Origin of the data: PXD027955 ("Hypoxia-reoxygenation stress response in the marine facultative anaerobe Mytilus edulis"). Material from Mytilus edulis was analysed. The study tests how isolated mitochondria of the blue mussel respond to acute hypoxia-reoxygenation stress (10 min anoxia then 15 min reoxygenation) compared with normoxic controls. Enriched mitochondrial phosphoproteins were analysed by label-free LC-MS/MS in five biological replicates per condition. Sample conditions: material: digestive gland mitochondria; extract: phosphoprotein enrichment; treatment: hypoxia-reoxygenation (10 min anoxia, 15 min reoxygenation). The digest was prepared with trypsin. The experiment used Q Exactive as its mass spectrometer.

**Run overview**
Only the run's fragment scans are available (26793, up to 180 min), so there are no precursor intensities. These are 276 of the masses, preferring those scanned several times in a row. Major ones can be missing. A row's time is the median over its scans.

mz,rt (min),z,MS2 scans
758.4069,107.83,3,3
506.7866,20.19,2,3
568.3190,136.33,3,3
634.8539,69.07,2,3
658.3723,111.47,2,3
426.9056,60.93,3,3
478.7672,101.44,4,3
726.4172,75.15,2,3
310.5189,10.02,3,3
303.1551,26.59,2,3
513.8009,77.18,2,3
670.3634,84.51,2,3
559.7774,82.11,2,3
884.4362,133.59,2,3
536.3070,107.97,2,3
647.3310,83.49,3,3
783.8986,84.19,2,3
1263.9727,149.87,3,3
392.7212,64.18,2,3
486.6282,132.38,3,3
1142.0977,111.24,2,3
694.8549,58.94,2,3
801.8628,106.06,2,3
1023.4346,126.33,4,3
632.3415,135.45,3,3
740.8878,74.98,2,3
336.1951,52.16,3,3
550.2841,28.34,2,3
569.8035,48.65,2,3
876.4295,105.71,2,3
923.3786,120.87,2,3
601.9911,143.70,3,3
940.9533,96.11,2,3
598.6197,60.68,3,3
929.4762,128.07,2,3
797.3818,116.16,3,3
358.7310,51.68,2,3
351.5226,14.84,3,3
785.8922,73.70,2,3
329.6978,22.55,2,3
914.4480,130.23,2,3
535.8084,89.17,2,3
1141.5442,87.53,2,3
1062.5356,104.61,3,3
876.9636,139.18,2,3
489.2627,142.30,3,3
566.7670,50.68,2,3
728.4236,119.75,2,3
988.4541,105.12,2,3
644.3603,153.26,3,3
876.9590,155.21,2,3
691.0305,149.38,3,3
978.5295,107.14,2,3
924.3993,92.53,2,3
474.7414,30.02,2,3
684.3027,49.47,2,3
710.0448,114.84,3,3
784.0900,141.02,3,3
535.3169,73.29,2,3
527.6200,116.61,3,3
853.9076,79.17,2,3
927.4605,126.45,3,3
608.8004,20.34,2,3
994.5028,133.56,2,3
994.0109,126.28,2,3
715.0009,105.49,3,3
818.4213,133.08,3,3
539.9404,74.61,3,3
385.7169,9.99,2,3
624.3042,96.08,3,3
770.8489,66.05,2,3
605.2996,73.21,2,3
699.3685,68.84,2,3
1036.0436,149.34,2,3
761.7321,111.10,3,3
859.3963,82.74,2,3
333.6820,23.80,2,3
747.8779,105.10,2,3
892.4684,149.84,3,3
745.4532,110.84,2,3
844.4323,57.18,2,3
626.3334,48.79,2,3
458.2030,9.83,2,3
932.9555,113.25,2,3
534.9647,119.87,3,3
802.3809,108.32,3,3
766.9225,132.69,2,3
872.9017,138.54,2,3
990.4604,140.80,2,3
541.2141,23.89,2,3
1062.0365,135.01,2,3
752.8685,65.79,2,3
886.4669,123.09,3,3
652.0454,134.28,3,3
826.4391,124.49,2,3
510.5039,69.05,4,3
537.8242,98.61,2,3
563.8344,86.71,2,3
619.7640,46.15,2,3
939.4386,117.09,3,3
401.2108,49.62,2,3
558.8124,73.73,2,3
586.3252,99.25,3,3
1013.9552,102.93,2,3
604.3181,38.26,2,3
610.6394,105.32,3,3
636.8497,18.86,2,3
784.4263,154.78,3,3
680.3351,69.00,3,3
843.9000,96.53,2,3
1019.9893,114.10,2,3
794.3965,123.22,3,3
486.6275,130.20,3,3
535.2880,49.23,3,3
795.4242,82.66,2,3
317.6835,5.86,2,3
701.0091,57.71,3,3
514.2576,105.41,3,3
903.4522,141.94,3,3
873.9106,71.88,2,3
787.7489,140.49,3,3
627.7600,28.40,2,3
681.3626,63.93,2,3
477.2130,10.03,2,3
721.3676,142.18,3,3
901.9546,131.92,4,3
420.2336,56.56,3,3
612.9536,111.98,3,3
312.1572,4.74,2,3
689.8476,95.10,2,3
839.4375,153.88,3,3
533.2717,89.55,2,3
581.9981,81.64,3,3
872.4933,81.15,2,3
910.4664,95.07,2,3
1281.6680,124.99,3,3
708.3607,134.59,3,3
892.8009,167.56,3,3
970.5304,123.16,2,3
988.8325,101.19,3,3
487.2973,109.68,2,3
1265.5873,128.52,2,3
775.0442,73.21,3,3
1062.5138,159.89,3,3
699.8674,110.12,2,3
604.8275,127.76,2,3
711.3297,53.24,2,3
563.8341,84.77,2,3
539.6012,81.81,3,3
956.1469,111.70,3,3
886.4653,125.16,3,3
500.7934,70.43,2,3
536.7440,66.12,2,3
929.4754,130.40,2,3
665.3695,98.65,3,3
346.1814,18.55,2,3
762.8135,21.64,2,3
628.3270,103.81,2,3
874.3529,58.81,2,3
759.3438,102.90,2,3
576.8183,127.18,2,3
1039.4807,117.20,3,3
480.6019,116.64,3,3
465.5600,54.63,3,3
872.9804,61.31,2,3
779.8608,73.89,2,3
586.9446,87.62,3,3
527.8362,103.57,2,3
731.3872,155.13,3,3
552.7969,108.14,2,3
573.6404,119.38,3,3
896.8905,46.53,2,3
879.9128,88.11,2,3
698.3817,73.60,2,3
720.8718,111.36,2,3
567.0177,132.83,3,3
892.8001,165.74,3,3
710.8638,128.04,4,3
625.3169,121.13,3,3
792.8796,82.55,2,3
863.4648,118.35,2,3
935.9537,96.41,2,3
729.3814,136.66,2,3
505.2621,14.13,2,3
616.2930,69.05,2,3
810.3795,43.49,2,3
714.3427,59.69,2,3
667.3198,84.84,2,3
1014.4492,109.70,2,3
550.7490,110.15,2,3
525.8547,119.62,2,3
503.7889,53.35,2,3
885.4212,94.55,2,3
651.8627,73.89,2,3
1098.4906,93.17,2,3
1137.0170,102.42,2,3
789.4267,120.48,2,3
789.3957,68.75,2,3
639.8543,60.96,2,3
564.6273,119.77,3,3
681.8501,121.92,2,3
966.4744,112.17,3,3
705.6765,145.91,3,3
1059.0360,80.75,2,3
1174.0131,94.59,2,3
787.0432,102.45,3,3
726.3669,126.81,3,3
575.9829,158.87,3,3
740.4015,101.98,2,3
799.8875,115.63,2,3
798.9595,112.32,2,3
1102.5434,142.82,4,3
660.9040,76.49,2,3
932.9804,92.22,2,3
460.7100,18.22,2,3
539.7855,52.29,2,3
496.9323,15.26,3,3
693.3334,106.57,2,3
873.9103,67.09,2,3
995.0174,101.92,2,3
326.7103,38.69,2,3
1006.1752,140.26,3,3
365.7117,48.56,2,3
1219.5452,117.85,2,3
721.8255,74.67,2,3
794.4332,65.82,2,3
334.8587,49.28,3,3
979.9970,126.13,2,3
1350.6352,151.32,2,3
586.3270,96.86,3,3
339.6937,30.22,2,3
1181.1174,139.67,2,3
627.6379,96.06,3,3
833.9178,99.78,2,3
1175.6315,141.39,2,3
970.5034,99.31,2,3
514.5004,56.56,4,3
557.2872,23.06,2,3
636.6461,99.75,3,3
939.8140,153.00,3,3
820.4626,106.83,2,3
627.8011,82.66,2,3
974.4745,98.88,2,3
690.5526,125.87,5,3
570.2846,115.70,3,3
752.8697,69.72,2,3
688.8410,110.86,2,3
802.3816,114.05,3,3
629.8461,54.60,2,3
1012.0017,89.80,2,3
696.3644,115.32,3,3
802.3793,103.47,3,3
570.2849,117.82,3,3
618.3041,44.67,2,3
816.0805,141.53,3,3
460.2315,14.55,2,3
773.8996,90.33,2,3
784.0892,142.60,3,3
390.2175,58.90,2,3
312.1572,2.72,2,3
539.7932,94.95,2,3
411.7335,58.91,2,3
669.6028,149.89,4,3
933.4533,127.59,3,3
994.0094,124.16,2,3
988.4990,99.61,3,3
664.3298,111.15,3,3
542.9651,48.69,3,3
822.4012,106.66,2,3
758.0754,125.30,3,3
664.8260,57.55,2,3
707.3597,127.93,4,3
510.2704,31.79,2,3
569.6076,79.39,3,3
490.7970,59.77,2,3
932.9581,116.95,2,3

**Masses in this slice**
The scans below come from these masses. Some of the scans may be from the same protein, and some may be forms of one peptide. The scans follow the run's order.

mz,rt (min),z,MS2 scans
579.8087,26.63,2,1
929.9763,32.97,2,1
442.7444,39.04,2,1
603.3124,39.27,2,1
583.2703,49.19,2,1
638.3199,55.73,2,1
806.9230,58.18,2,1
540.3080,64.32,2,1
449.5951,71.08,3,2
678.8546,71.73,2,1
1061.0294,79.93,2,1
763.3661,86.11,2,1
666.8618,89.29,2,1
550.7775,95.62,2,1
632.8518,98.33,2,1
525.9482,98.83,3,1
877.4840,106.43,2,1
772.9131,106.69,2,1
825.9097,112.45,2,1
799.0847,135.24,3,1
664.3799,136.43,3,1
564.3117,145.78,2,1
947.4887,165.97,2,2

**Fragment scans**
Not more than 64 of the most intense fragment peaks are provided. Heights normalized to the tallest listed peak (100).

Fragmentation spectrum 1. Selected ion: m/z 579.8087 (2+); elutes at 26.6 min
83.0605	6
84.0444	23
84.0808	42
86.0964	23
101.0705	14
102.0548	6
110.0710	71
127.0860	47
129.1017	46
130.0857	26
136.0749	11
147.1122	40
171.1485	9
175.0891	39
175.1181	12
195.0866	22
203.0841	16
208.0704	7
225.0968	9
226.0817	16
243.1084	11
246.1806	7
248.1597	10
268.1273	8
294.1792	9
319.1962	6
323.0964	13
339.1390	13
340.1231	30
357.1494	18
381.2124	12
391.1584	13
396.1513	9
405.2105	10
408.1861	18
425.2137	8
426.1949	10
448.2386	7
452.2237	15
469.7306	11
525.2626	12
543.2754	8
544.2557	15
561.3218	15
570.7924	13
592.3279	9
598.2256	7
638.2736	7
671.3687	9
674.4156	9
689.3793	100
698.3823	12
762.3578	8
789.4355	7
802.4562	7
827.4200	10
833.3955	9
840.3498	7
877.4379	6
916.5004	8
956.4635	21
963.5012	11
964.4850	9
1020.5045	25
Rank 1: QNNIPSGTTVK
How sure: firm
Interpreted peaks: immonium Q-NH3 = 84.0444 | immonium K-NH3 = 84.0808 | immonium L/I = 86.0964 | a1 = 101.0705 | y1-H2O = 129.1017 | y1-NH3 = 130.0857 | y1 = 147.1122 | b2-H2O = 225.0968 | b2-NH3 = 226.0817 | b2 = 243.1084 | y2 = 246.1806 | b3-H2O = 339.1390 | b3-NH3 = 340.1231 | b3 = 357.1494 | b4-H2O = 452.2237 | internal PSGTTV = 543.2754 | y6 = 592.3279 | y7-H2O = 671.3687 | y7 = 689.3793 | y8 = 802.4562 | y9 = 916.5004
Probable co-eluting peptide: AMEEHLEATK, charge 2, m/z 579.77; its peaks: b2 = 203.0841 | y2 = 248.1597 | y3 = 319.1962 | y4 = 448.2386 | y5 = 561.3218 | b5 = 598.2256 | y6 = 698.3823 | y7 = 827.4200 | b7 = 840.3498 | y8 = 956.4635

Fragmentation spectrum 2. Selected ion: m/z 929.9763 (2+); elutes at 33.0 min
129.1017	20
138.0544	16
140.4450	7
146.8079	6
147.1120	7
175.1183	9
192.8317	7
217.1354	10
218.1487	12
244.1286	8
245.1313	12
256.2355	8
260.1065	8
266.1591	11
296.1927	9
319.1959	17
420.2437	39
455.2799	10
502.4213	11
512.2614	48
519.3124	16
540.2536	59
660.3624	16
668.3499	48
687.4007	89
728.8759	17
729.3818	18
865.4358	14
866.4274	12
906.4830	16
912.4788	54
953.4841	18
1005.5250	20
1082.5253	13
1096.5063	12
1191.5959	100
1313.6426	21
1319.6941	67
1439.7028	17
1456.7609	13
Rank 1: IMSAHKGEVQC[Carbamidomethyl]VVTTAK
How sure: firm
Interpreted peaks: y1-H2O = 129.1017 | y1 = 147.1120 | a2 = 217.1354 | y2 = 218.1487 | b2 = 245.1313 | internal C[Carbamidomethyl]V = 260.1065 | internal HK = 266.1591 | y3 = 319.1959 | y4 = 420.2437 | a5 = 512.2614 | y5 = 519.3124 | b5 = 540.2536 | b6 = 668.3499 | y13++ = 728.8759 | y13++ M+1 = 729.3818 | b9 = 953.4841 | y9 = 1005.5250 | y11 = 1191.5959 | y12 = 1319.6941 | b13 = 1439.7028 | y13 = 1456.7609

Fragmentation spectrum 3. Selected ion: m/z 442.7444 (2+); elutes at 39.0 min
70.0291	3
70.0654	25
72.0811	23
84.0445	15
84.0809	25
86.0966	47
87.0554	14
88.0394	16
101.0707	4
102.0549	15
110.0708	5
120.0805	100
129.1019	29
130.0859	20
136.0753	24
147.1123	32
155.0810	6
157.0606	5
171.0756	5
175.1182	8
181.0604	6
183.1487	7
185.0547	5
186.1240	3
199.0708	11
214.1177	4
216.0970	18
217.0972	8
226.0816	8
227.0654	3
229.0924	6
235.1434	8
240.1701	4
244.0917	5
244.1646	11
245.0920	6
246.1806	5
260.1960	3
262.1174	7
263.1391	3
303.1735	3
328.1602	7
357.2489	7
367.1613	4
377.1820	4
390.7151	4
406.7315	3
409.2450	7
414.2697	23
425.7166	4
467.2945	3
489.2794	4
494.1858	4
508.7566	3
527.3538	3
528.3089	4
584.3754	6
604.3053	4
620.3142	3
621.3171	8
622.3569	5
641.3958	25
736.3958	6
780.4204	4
Rank 1: NEGGLGPIK
How sure: firm
Interpreted peaks: immonium P = 70.0654 | immonium E-H2O = 84.0445 | immonium K-NH3 = 84.0809 | immonium L/I = 86.0966 | a1 = 87.0554 | immonium E = 102.0549 | y1-H2O = 129.1019 | y1-NH3 = 130.0859 | y1 = 147.1123 | a2 = 216.0970 | b2-H2O = 226.0816 | b2-NH3 = 227.0654 | b2 = 244.0917 | y2 = 260.1960 | y3 = 357.2489 | y4 = 414.2697 | y5 = 527.3538 | y6 = 584.3754 | y7 = 641.3958

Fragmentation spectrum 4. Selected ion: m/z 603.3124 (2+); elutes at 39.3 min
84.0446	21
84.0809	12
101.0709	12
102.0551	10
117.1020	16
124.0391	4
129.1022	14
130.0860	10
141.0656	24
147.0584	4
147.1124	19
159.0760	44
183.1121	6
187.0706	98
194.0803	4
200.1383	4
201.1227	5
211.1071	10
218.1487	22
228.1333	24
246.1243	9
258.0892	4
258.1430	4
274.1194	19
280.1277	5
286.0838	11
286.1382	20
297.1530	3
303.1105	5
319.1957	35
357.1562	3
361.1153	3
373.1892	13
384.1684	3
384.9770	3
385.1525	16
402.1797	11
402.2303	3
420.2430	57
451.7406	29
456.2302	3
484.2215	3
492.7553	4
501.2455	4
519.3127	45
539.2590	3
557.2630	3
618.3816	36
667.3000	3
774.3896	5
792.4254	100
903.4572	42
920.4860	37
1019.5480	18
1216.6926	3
Relative to scan 2, this peptide measures about 653.33 Da lighter. Shared peaks include that scan's y1, y2, y3, y4 and y5.
Rank 1: GEVQC[Propionamide]VVTTAK
How sure: good
Interpreted peaks: immonium E-H2O = 84.0446 | immonium K-NH3 = 84.0809 | immonium Q = 101.0709 | immonium E = 102.0551 | y1-H2O = 129.1022 | y1-NH3 = 130.0860 | y1 = 147.1124 | a2 = 159.0760 | b2 = 187.0706 | y2-H2O = 200.1383 | y2-NH3 = 201.1227 | y2 = 218.1487 | internal VQ = 228.1333 | internal C[Propionamide]V-CO = 246.1243 | a3 = 258.1430 | internal C[Propionamide]V = 274.1194 | b3 = 286.1382 | internal QC[Propionamide] = 303.1105 | y3 = 319.1957 | internal C[Propionamide]VV = 373.1892 | internal VQC[Propionamide] = 402.1797 | y4-H2O = 402.2303 | y4 = 420.2430 | y8-H2O++ = 451.7406 | internal VQC[Propionamide]V = 501.2455 | y5 = 519.3127 | y6 = 618.3816 | y7 = 792.4254 | y8-NH3 = 903.4572 | y8 = 920.4860 | y9 = 1019.5480

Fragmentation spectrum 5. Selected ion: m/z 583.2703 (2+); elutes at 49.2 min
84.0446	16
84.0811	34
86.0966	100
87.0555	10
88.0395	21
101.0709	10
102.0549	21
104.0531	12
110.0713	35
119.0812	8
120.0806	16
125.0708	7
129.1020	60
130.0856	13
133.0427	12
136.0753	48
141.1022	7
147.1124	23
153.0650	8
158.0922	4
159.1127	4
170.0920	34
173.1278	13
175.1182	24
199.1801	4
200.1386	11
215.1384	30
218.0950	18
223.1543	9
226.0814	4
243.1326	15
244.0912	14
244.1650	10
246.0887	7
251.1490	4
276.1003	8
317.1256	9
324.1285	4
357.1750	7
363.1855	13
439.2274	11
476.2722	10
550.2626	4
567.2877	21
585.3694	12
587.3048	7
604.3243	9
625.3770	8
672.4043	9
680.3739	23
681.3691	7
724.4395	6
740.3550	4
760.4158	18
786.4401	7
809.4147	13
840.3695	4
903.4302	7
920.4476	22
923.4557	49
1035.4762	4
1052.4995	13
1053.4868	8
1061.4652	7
Rank 1: NMC[Carbamidomethyl]GVQLTDK
How sure: firm
Interpreted peaks: immonium Q-NH3 = 84.0446 | immonium K-NH3 = 84.0811 | immonium L/I = 86.0966 | a1 = 87.0555 | immonium D = 88.0395 | immonium Q = 101.0709 | immonium M = 104.0531 | y1-H2O = 129.1020 | y1-NH3 = 130.0856 | immonium C(cam) = 133.0427 | y1 = 147.1124 | a2 = 218.0950 | b2 = 246.0887 | internal C[Carbamidomethyl]GV = 317.1256 | y3 = 363.1855 | y4 = 476.2722 | y5-NH3 = 587.3048 | y5 = 604.3243 | y7 = 760.4158 | y8-NH3 = 903.4302 | y8 = 920.4476

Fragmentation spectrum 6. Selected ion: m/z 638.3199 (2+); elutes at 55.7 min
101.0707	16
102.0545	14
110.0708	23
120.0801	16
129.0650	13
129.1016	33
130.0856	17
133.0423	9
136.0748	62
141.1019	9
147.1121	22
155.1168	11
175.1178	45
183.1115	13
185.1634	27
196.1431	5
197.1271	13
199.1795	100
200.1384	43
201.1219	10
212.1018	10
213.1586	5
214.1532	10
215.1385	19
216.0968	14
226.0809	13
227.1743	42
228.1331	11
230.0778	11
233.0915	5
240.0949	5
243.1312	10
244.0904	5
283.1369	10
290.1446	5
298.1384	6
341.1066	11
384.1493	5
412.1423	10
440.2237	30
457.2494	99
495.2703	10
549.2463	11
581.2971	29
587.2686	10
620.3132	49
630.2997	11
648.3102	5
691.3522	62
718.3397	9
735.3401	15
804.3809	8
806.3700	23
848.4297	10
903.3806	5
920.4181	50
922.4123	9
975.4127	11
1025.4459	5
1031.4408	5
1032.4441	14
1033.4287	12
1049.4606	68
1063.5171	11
Rank 1: LLENDAYPNAR
How sure: firm
Interpreted peaks: immonium E = 102.0545 | immonium Y = 136.0748 | y1 = 175.1178 | a2 = 199.1795 | internal PN = 212.1018 | internal LE-CO = 215.1385 | internal EN-CO = 216.0968 | internal EN-H2O = 226.0809 | b2 = 227.1743 | internal ND = 230.0778 | internal LE = 243.1312 | internal EN = 244.0904 | internal PNA = 283.1369 | y4-NH3 = 440.2237 | y4 = 457.2494 | y5 = 620.3132 | y6 = 691.3522 | y7 = 806.3700 | y8 = 920.4181 | y9-H2O = 1031.4408 | y9 = 1049.4606

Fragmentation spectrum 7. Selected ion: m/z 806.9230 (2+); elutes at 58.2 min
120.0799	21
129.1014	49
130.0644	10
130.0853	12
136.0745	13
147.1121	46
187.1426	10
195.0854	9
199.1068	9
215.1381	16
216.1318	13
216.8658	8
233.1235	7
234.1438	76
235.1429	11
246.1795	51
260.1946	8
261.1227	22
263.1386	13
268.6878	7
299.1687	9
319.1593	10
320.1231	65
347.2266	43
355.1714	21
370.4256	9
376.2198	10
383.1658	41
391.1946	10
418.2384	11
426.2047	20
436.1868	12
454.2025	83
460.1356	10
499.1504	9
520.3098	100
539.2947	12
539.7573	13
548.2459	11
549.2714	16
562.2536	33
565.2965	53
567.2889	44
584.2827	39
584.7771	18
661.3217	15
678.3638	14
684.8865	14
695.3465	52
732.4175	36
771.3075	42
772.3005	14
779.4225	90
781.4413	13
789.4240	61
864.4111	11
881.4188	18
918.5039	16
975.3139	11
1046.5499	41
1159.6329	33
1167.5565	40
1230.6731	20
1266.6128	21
Rank 1: TSGHAIQWSQAVISK
How sure: firm
Interpreted peaks: y1-H2O = 129.1014 | y1-NH3 = 130.0853 | y1 = 147.1121 | internal GH = 195.0854 | y2-H2O = 216.1318 | y2 = 234.1438 | internal QAV = 299.1687 | y3 = 347.2266 | a4 = 355.1714 | b4 = 383.1658 | a5 = 426.2047 | b5-H2O = 436.1868 | b5 = 454.2025 | a6 = 539.2947 | b10-H2O++ = 539.7573 | b6-H2O = 549.2714 | b6 = 567.2889 | b11++ = 584.2827 | b7 = 695.3465 | y7 = 732.4175 | b8-NH3 = 864.4111 | b8 = 881.4188 | y8 = 918.5039 | y9 = 1046.5499 | y10 = 1159.6329 | b11 = 1167.5565 | y11 = 1230.6731 | b12 = 1266.6128

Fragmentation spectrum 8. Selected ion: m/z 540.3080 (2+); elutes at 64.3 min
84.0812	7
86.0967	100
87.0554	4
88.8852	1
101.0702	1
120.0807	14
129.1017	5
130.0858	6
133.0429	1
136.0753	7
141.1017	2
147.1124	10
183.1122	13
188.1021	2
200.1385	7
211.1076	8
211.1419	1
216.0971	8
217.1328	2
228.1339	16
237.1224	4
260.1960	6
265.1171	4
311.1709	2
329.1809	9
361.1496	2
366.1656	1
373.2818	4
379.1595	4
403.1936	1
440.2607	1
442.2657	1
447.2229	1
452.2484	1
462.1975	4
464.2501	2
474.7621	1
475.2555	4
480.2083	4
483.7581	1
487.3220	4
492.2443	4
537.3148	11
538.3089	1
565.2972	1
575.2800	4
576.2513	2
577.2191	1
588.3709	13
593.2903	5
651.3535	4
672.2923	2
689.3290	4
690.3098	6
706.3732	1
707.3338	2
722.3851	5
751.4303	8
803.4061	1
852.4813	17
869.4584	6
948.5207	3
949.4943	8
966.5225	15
Rank 1: INTYTNLIK
How sure: firm
Interpreted peaks: immonium K-NH3 = 84.0812 | immonium L/I = 86.0967 | immonium N = 87.0554 | y1-H2O = 129.1017 | y1-NH3 = 130.0858 | immonium Y = 136.0753 | y1 = 147.1124 | internal NT-CO = 188.1021 | a2 = 200.1385 | b2-NH3 = 211.1076 | internal NT = 216.0971 | b2 = 228.1339 | internal TY-CO = 237.1224 | y2 = 260.1960 | internal TY = 265.1171 | b3-H2O = 311.1709 | b3 = 329.1809 | internal NTY-H2O = 361.1496 | internal TYT = 366.1656 | y3 = 373.2818 | internal NTY = 379.1595 | internal TNLI = 442.2657 | a4 = 464.2501 | y8-H2O++ = 474.7621 | y8-NH3++ = 475.2555 | internal NTYT = 480.2083 | y4 = 487.3220 | b4 = 492.2443 | a5 = 565.2972 | b5-H2O = 575.2800 | y5 = 588.3709 | b5 = 593.2903 | b6-H2O = 689.3290 | b6-NH3 = 690.3098 | b6 = 707.3338 | y6 = 751.4303 | y7 = 852.4813 | y8-H2O = 948.5207 | y8-NH3 = 949.4943 | y8 = 966.5225
Probable co-eluting peptide: LPFANPPAPR, charge 2, m/z 540.30; its peaks: b2 = 211.1419 | y4 = 440.2607 | y5 = 537.3148 | y6 = 651.3535 | y8 = 869.4584

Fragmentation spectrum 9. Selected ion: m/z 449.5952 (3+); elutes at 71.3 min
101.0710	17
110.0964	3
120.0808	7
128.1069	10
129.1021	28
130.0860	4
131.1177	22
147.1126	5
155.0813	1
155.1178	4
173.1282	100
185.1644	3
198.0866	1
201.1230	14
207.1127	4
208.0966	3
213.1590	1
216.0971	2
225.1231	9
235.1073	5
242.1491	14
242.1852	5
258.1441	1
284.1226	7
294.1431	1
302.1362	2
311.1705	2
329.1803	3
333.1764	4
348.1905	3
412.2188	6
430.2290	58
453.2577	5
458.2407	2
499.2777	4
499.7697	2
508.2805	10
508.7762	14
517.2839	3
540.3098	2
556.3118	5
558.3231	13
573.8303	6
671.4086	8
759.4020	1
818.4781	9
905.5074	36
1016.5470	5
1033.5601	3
Rank 1: TVLQSFLKPGEK
How sure: firm
Interpreted peaks: immonium Q = 101.0710 | immonium F = 120.0808 | y1-H2O = 129.1021 | y1-NH3 = 130.0860 | y1 = 147.1126 | internal PG = 155.0813 | a2 = 173.1282 | internal VL-CO = 185.1644 | internal QS-H2O = 198.0866 | b2 = 201.1230 | internal SF-CO = 207.1127 | internal VL = 213.1590 | internal QS = 216.0971 | internal SF = 235.1073 | internal LQ = 242.1491 | internal LK = 242.1852 | y2-H2O = 258.1441 | internal PGE = 284.1226 | internal LQS-H2O = 311.1705 | internal LQS = 329.1803 | y3 = 333.1764 | internal SFL = 348.1905 | y4-H2O = 412.2188 | y4 = 430.2290 | y8++ = 453.2577 | y9-H2O++ = 508.2805 | y9-NH3++ = 508.7762 | y9++ = 517.2839 | y5-H2O = 540.3098 | y5 = 558.3231 | y10++ = 573.8303 | y6 = 671.4086 | y7 = 818.4781 | y8 = 905.5074 | y9-NH3 = 1016.5470 | y9 = 1033.5601

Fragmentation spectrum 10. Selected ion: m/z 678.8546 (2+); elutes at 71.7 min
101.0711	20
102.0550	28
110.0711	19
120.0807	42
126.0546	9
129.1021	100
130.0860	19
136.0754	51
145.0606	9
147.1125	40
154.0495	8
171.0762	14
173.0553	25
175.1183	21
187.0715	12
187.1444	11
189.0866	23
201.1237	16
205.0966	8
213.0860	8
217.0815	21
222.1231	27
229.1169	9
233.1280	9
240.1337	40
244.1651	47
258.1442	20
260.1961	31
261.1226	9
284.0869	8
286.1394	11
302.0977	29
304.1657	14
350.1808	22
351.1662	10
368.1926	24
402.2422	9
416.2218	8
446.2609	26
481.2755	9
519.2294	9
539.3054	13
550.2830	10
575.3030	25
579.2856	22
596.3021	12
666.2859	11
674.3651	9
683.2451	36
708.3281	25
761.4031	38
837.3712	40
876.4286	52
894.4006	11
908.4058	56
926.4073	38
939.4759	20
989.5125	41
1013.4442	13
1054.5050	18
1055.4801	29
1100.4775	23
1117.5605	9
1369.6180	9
Rank 1: [Gln->pyro-Glu]-QKQLDSVEGELK
How sure: firm
Interpreted peaks: immonium Q = 101.0711 | immonium E = 102.0550 | y1-H2O = 129.1021 | y1-NH3 = 130.0860 | y1 = 147.1125 | b2-H2O = 222.1231 | b2 = 240.1337 | y2 = 260.1961 | internal VEG = 286.1394 | b3-H2O = 350.1808 | b3-NH3 = 351.1662 | b3 = 368.1926 | y4 = 446.2609 | b4 = 481.2755 | y10-H2O++ = 550.2830 | y5 = 575.3030 | b5 = 596.3021 | y6 = 674.3651 | y7 = 761.4031 | y8 = 876.4286 | y9 = 989.5125 | y10 = 1117.5605

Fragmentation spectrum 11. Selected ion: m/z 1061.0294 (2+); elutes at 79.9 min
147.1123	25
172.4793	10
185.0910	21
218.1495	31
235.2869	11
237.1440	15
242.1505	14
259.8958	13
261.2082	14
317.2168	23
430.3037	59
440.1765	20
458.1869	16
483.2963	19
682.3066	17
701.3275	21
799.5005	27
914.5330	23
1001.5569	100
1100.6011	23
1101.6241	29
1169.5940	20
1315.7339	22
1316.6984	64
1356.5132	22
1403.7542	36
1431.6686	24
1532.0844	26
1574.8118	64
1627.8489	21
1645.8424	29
Rank 1: unassigned

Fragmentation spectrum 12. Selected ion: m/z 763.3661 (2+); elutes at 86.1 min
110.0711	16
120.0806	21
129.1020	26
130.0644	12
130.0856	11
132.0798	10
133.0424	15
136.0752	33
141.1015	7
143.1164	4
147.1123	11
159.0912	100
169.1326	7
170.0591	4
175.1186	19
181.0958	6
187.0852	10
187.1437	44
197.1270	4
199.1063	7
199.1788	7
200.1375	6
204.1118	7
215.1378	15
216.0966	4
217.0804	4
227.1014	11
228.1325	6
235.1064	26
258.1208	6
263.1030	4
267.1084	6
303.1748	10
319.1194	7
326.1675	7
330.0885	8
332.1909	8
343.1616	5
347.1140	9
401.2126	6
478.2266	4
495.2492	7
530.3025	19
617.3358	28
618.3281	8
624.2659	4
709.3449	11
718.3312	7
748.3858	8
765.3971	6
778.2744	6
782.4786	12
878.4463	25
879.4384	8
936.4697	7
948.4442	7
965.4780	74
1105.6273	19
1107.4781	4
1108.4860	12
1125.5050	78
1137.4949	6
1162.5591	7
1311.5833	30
Rank 1: TLWC[Carbamidomethyl]SNFSGGIQR
How sure: firm
Interpreted peaks: immonium F = 120.0806 | immonium C(cam) = 133.0424 | immonium W = 159.0912 | y1 = 175.1186 | a2 = 187.1437 | b2-H2O = 197.1270 | b2 = 215.1378 | internal GGI = 228.1325 | internal FS = 235.1064 | y2 = 303.1748 | internal WC[Carbamidomethyl]-CO = 319.1194 | internal WC[Carbamidomethyl] = 347.1140 | b3 = 401.2126 | y5 = 530.3025 | y6 = 617.3358 | y8 = 878.4463 | y9-NH3 = 948.4442 | y9 = 965.4780 | y10-H2O = 1107.4781 | y10-NH3 = 1108.4860 | y10 = 1125.5050 | y11 = 1311.5833

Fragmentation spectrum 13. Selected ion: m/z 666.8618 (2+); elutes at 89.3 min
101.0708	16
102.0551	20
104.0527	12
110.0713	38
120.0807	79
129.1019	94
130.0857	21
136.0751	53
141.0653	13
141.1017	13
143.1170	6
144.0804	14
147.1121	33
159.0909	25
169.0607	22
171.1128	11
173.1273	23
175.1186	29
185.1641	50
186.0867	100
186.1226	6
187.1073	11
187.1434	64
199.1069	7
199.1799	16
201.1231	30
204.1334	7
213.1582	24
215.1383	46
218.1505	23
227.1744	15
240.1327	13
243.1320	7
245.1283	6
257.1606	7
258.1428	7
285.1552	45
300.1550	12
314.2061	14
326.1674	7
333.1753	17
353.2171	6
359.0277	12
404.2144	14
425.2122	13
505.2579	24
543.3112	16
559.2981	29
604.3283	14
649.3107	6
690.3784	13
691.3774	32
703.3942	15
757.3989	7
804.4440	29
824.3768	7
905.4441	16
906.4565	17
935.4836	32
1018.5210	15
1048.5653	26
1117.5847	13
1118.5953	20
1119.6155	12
Rank 1: ANVLMTVVTAEGK
How sure: firm
Interpreted peaks: immonium E = 102.0551 | immonium M = 104.0527 | y1-H2O = 129.1019 | y1-NH3 = 130.0857 | y1 = 147.1121 | b2-NH3 = 169.0607 | b2 = 186.0867 | y2-H2O = 186.1226 | y2-NH3 = 187.1073 | y2 = 204.1334 | a3 = 257.1606 | b3 = 285.1552 | y3 = 333.1753 | y4 = 404.2144 | y5 = 505.2579 | y6 = 604.3283 | y7 = 703.3942 | y8 = 804.4440 | y9 = 935.4836 | y10 = 1048.5653

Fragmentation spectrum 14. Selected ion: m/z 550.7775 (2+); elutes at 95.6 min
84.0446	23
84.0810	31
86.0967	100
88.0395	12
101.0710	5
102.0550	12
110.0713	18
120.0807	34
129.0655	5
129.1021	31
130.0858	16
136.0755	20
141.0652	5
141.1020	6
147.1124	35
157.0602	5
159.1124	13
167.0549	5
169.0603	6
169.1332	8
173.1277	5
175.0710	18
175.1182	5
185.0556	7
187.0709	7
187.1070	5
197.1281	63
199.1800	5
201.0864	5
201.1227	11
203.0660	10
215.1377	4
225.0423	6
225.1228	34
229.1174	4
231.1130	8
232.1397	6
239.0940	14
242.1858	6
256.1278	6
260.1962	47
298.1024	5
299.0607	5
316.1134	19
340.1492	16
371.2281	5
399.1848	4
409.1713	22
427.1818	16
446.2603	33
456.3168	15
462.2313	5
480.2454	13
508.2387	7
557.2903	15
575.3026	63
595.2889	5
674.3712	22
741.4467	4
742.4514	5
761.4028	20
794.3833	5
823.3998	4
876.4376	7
Compared with scan 10, this peptide measures about 256.15 Da lighter. Shared peaks include scan 10's y1, y2, y4, y5, y6, y7 and y8. Moved by the same mass: that scan's b4 to 225.1228 (b2 here), b5 to 340.1492 (b3 here).
Rank 1: [Gln->pyro-Glu]-QLDSVEGELK
How sure: firm
Interpreted peaks: a1 = 84.0446 | immonium K-NH3 = 84.0810 | immonium L/I = 86.0967 | immonium D = 88.0395 | immonium Q = 101.0710 | immonium E = 102.0550 | y1-H2O = 129.1021 | y1-NH3 = 130.0858 | y1 = 147.1124 | internal SV-CO = 159.1124 | internal EG-H2O = 169.0603 | internal DS-CO = 175.0710 | internal DS-H2O = 185.0556 | internal EG = 187.0709 | internal SV = 187.1070 | a2 = 197.1281 | internal LD-CO = 201.1227 | internal DS = 203.0660 | b2 = 225.1228 | internal LD = 229.1174 | y2-H2O = 242.1858 | y2 = 260.1962 | internal EGE-H2O = 298.1024 | internal EGE = 316.1134 | b3 = 340.1492 | y3-H2O = 371.2281 | a4 = 399.1848 | b4-H2O = 409.1713 | b4 = 427.1818 | y4 = 446.2603 | b5-H2O = 508.2387 | y5-H2O = 557.2903 | y5 = 575.3026 | y6 = 674.3712 | y7 = 761.4028 | y8 = 876.4376

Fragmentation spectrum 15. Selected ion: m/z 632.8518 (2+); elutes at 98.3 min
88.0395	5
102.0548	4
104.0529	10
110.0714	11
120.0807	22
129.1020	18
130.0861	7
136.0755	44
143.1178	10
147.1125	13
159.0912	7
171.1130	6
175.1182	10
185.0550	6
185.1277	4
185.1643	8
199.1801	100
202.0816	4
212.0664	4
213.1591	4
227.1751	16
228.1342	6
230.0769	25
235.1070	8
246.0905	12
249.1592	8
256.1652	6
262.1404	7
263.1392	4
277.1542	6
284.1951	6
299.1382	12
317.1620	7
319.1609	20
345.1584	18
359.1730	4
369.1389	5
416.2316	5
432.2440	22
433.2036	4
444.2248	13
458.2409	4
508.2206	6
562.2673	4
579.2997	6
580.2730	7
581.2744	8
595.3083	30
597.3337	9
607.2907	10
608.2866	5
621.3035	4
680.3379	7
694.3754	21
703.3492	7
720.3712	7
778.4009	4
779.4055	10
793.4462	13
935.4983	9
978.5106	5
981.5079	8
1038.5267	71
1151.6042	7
Rank 1: LIGGMVVYIGDK
How sure: firm
Interpreted peaks: immonium D = 88.0395 | immonium M = 104.0529 | y1-H2O = 129.1020 | y1-NH3 = 130.0861 | immonium Y = 136.0755 | internal IG-CO = 143.1178 | y1 = 147.1125 | internal IG = 171.1130 | a2 = 199.1801 | b2 = 227.1751 | internal IGG = 228.1342 | internal GGM = 246.0905 | internal YI-CO = 249.1592 | y2 = 262.1404 | internal VY = 263.1392 | internal YI = 277.1542 | b3 = 284.1951 | y3 = 319.1609 | internal GGMV = 345.1584 | internal IGGM = 359.1730 | y4 = 432.2440 | y5 = 595.3083 | y6 = 694.3754 | y7 = 793.4462 | y9 = 981.5079 | y10 = 1038.5267 | y11 = 1151.6042

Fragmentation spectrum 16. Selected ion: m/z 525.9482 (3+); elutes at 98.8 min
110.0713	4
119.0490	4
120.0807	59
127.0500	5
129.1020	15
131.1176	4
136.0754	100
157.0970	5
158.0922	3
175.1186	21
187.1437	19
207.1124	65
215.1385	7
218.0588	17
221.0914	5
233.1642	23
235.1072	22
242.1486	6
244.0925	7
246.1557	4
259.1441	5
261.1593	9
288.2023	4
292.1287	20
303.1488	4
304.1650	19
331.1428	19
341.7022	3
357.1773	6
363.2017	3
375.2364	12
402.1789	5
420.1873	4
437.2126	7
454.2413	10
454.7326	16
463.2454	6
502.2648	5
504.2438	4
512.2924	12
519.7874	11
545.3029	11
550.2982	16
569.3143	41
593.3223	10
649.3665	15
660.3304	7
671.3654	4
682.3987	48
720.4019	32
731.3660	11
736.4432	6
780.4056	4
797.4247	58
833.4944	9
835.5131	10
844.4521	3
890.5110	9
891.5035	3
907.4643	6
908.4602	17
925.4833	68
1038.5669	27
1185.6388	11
Rank 1: AYGVFLQDLGHSLR
How sure: firm
Interpreted peaks: immonium H = 110.0713 | immonium F = 120.0807 | internal GV-CO = 129.1020 | immonium Y = 136.0754 | internal GV = 157.0970 | y1-NH3 = 158.0922 | y1 = 175.1186 | a2 = 207.1124 | internal YG = 221.0914 | internal FL-CO = 233.1642 | b2 = 235.1072 | internal LQ = 242.1486 | internal QD = 244.0925 | internal FL = 261.1593 | y2 = 288.2023 | b3 = 292.1287 | internal GVF = 304.1650 | y6++ = 341.7022 | internal LQD = 357.1773 | y3 = 375.2364 | y8-H2O++ = 454.2413 | y8-NH3++ = 454.7326 | y8++ = 463.2454 | y13+++ = 502.2648 | internal FLQD = 504.2438 | y4 = 512.2924 | y9++ = 519.7874 | y5 = 569.3143 | y10++ = 593.3223 | y12++ = 671.3654 | y6 = 682.3987 | y7-NH3 = 780.4056 | y7 = 797.4247 | y8-H2O = 907.4643 | y8-NH3 = 908.4602 | y8 = 925.4833 | y9 = 1038.5669 | y10 = 1185.6388

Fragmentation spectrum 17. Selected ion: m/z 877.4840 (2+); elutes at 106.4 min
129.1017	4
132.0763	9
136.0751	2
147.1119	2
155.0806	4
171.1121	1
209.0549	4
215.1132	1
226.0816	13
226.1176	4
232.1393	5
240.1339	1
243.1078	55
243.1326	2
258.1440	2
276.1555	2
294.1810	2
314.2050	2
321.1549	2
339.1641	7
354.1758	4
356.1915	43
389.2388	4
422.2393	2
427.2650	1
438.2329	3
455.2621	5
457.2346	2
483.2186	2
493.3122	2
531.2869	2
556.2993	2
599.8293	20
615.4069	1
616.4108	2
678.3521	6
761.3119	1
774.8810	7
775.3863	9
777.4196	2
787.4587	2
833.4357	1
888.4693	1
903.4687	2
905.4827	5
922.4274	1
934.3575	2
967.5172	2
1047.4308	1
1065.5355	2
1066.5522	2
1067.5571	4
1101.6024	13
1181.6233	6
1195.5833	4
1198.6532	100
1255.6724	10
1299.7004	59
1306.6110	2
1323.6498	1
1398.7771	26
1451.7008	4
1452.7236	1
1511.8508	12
Rank 1: NQLVTPPVQVFGIEGR
How sure: firm
Interpreted peaks: internal GI = 171.1121 | a2 = 215.1132 | b2-NH3 = 226.0816 | y2 = 232.1393 | b2 = 243.1078 | internal IE = 243.1326 | internal PPV = 294.1810 | internal LVT = 314.2050 | b3-NH3 = 339.1641 | b3 = 356.1915 | internal PPVQ = 422.2393 | a4 = 427.2650 | b4-NH3 = 438.2329 | b4 = 455.2621 | y4-NH3 = 457.2346 | y5 = 531.2869 | y11++ = 599.8293 | y6 = 678.3521 | y7 = 777.4196 | y8 = 905.4827 | y10 = 1101.6024 | y11-NH3 = 1181.6233 | y11 = 1198.6532 | y12 = 1299.7004 | y13 = 1398.7771 | y14 = 1511.8508

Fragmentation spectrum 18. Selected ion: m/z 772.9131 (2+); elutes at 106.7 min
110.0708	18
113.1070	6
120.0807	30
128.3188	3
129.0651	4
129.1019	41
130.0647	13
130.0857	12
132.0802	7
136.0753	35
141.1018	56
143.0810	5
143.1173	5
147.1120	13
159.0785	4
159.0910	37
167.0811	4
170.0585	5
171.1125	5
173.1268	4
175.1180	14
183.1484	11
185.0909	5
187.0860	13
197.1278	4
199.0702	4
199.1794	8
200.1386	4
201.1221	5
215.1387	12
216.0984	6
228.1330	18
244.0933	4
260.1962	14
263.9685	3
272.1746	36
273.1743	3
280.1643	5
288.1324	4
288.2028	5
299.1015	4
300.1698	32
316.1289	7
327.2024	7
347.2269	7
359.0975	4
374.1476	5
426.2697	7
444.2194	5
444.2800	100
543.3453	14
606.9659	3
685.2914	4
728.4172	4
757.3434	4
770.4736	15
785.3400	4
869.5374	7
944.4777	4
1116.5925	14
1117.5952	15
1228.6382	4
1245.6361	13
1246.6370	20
Rank 1: IWESC[Carbamidomethyl]VNLVPSLK
How sure: firm
Interpreted peaks: y1-H2O = 129.1019 | y1-NH3 = 130.0857 | y1 = 147.1120 | immonium W = 159.0910 | internal PS-H2O = 167.0811 | internal SL-CO = 173.1268 | internal PS = 185.0909 | internal VP = 197.1278 | internal NL-CO = 200.1386 | internal SL = 201.1221 | internal NL = 228.1330 | y2 = 260.1962 | a2 = 272.1746 | internal WE-CO = 288.1324 | b2 = 300.1698 | internal WE = 316.1289 | internal VNL = 327.2024 | y3 = 347.2269 | internal C[Carbamidomethyl]VN = 374.1476 | y4-H2O = 426.2697 | y4 = 444.2800 | y5 = 543.3453 | b6-H2O = 757.3434 | y7 = 770.4736 | y8 = 869.5374 | y10 = 1116.5925 | y10 M+1 = 1117.5952 | y11-NH3 = 1228.6382 | y11 = 1245.6361 | y11 M+1 = 1246.6370

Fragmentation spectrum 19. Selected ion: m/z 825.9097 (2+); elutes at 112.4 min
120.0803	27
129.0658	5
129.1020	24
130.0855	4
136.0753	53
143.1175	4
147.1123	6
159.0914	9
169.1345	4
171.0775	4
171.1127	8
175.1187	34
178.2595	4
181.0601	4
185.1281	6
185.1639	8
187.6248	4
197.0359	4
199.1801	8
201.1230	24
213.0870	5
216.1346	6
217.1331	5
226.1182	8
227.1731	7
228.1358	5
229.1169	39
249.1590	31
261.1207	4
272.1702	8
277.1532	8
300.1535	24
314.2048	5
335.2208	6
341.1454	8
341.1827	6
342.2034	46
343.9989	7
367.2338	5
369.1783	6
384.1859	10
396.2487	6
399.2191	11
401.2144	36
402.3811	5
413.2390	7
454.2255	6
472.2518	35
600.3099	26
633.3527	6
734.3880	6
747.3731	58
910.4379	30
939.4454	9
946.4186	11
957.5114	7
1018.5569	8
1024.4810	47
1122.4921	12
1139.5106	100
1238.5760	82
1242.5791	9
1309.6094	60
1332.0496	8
Rank 1: LDLAVDNYFQAPER
How sure: firm
Interpreted peaks: immonium F = 120.0803 | immonium Y = 136.0753 | internal AV-CO = 143.1175 | internal AV = 171.1127 | y1 = 175.1187 | internal LA = 185.1281 | a2 = 201.1230 | b2 = 229.1169 | internal DLA = 300.1535 | a3 = 314.2048 | b3 = 342.2034 | y3-NH3 = 384.1859 | y3 = 401.2144 | b4 = 413.2390 | y4 = 472.2518 | y5 = 600.3099 | y6 = 747.3731 | y7 = 910.4379 | y8 = 1024.4810 | y9-NH3 = 1122.4921 | y9 = 1139.5106 | y10 = 1238.5760 | y11 = 1309.6094

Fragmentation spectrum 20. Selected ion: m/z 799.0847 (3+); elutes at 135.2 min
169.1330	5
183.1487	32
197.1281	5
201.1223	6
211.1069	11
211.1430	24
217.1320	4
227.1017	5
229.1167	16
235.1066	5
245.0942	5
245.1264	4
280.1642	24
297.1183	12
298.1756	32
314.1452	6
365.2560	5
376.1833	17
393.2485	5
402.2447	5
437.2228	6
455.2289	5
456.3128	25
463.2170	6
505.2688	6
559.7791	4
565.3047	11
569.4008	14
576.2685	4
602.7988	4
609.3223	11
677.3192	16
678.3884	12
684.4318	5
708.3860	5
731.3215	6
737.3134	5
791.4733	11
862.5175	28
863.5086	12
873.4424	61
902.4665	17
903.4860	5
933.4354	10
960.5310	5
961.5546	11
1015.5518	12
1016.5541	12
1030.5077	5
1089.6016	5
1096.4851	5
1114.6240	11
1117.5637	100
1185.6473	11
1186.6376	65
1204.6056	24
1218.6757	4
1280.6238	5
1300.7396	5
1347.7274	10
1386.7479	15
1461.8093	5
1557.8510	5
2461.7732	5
Rank 1: YKGEN[Deamidated]GSPVYLAVLGHVFDVTK as its M+1 isotope
How sure: good
Interpreted peaks: y5 = 609.3223 | y6 = 708.3860 | b7 = 737.3134 | y8 = 902.4665 | b9 = 933.4354 | y9 = 1015.5518 | y9 M+1 = 1016.5541 | b10 = 1096.4851 | y10 = 1114.6240 | y11 = 1185.6473 | b12 = 1280.6238 | y13 = 1461.8093

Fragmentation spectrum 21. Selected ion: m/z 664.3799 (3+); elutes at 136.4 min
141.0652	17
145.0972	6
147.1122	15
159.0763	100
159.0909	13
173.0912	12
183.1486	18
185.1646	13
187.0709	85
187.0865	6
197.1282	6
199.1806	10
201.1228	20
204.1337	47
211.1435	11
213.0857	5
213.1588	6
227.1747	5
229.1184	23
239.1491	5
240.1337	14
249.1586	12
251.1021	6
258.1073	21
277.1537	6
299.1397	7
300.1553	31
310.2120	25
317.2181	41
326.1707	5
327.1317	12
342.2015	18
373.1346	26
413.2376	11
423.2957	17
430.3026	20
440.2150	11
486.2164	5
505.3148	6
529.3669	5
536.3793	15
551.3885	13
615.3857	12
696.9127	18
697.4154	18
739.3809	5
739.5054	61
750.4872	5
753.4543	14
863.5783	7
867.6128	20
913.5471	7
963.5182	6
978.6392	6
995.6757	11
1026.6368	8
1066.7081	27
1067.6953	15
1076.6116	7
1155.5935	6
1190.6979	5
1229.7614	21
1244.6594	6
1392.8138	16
Rank 1: DAADLLYYAQKPLVIIGK
How sure: firm
Interpreted peaks: y1 = 147.1122 | a2 = 159.0763 | internal PL-CO = 183.1486 | internal LV-CO = 185.1646 | b2 = 187.0709 | internal LL-CO = 199.1806 | internal DL-CO = 201.1228 | y2 = 204.1337 | internal PL = 211.1435 | internal LV = 213.1588 | internal LL = 227.1747 | internal DL = 229.1184 | internal LY-CO = 249.1586 | b3 = 258.1073 | internal LY = 277.1537 | internal YY-CO = 299.1397 | internal ADL = 300.1553 | internal PLV = 310.2120 | y3 = 317.2181 | internal YY = 327.1317 | internal DLL = 342.2015 | b4 = 373.1346 | internal ADLL = 413.2376 | internal PLVI = 423.2957 | y4 = 430.3026 | internal LYY = 440.2150 | b5 = 486.2164 | y5 = 529.3669 | internal PLVII = 536.3793 | y11++ = 615.3857 | y12++ = 696.9127 | y12++ M+1 = 697.4154 | y7 = 739.5054 | y13++ = 753.4543 | y8 = 867.6128 | y9-NH3 = 978.6392 | y10 = 1066.7081 | y11 = 1229.7614 | y12 = 1392.8138

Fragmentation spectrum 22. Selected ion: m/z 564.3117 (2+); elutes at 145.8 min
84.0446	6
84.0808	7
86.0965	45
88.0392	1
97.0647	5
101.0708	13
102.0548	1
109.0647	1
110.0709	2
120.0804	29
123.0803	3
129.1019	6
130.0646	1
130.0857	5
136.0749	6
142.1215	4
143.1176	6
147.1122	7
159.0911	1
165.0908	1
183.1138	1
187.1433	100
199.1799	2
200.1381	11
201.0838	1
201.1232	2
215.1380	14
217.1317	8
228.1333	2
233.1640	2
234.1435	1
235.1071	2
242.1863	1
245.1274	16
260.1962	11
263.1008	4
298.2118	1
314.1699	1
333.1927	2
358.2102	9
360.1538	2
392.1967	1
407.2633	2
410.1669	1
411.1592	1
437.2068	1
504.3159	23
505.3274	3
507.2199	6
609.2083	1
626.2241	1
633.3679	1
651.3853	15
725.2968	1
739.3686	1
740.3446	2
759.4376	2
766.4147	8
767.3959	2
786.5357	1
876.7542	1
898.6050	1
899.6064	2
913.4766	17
Rank 1: TLFDFPFLK
How sure: firm
Interpreted peaks: immonium K-NH3 = 84.0808 | immonium L/I = 86.0965 | immonium D = 88.0392 | immonium F = 120.0804 | y1-H2O = 129.1019 | y1-NH3 = 130.0857 | y1 = 147.1122 | a2 = 187.1433 | b2 = 215.1380 | internal FP-CO = 217.1317 | internal FD-CO = 235.1071 | y2-H2O = 242.1863 | internal FP = 245.1274 | y2 = 260.1962 | internal FD = 263.1008 | internal PFL = 358.2102 | internal DFP = 360.1538 | internal FPF = 392.1967 | y3 = 407.2633 | internal FDF = 410.1669 | y4 = 504.3159 | internal FDFP = 507.2199 | y5 = 651.3853 | y6 = 766.4147 | y7 = 913.4766

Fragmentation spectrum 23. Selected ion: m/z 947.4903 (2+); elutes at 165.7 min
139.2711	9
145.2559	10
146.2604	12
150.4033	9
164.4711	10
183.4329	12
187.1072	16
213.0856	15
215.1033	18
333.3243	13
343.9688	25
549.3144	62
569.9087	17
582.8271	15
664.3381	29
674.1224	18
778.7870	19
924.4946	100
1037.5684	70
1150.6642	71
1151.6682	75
Rank 1: unknown

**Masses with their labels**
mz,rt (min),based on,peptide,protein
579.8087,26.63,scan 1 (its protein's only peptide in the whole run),QNNIPSGTTVK,SFXN2 (A0A8S3SHW7) (rests on one peptide)
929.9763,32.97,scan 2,IMSAHKGEVQC[Carbamidomethyl]VVTTAK,Oligomycin sensitivity conferral protein (A0A8S3QNZ0)
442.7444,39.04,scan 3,NEGGLGPIK,Thioredoxin peroxidase (A0A8S3T933)
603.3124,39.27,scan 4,GEVQC[Propionamide]VVTTAK,Oligomycin sensitivity conferral protein (A0A8S3QNZ0)
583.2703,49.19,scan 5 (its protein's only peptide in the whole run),NMC[Carbamidomethyl]GVQLTDK,Uncharacterized protein (A0A8S3UZH9) (rests on one peptide)
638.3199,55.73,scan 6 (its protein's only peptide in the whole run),LLENDAYPNAR,Ion transport domain-containing protein (A0A8S3RK18) (rests on one peptide)
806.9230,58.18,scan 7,TSGHAIQWSQAVISK,Thioredoxin peroxidase (A0A8S3T933)
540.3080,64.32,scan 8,INTYTNLIK,Oligomycin sensitivity conferral protein (A0A8S3QNZ0)
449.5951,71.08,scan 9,TVLQSFLKPGEK,Oligomycin sensitivity conferral protein (A0A8S3QNZ0)
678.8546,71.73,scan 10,[Gln->pyro-Glu]-QKQLDSVEGELK,Oligomycin sensitivity conferral protein (A0A8S3QNZ0)
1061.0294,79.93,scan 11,unknown,-
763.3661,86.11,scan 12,TLWC[Carbamidomethyl]SNFSGGIQR,"Neuferricin,Neuferricin homolog (A0A8S3PXI8)"
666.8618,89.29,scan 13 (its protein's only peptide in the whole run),ANVLMTVVTAEGK,ATP6AP2 (A0A8S3V153) (rests on one peptide)
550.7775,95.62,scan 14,[Gln->pyro-Glu]-QLDSVEGELK,Oligomycin sensitivity conferral protein (A0A8S3QNZ0)
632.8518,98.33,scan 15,LIGGMVVYIGDK,Oligomycin sensitivity conferral protein (A0A8S3QNZ0)
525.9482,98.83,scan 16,AYGVFLQDLGHSLR,Thioredoxin peroxidase (A0A8S3T933)
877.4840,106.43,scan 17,NQLVTPPVQVFGIEGR,Oligomycin sensitivity conferral protein (A0A8S3QNZ0)
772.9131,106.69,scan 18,IWESC[Carbamidomethyl]VNLVPSLK,DAO (A0A8S3T6B5)
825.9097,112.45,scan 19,LDLAVDNYFQAPER,Defective in cullin neddylation protein (A0A8S3T524)
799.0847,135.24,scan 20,YKGEN[Deamidated]GSPVYLAVLGHVFDVTK as its M+1 isotope,"Neuferricin,Neuferricin homolog (A0A8S3PXI8)"
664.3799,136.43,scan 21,DAADLLYYAQKPLVIIGK,2-hydroxyacyl-CoA lyase 1 (A0A8S3S7V4)
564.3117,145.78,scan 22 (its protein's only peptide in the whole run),TLFDFPFLK,Protein ABHD13 (A0A8S3PN29) (rests on one peptide)
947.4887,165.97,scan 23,unknown,-

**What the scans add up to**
- Scans 2, 4, 8, 9, 10, 14, 15 and 17: 8 peptides of Oligomycin sensitivity conferral protein (MEDL_12134, A0A8S3QNZ0). These scans cover residues 20-35, 47-58, 127-143, 155-166, 177-188 and 198-206 of its 209 residues.
- Scans 3, 7 and 16: 3 peptides of Thioredoxin peroxidase (MEDL_43228, A0A8S3T933). These scans cover residues 52-66, 148-156 and 170-183 of its 257 residues.
- Scans 12 and 20: 2 peptides of Neuferricin,Neuferricin homolog (MEDL_1894, A0A8S3PXI8). These scans cover residues 69-90 and 208-220 of its 285 residues.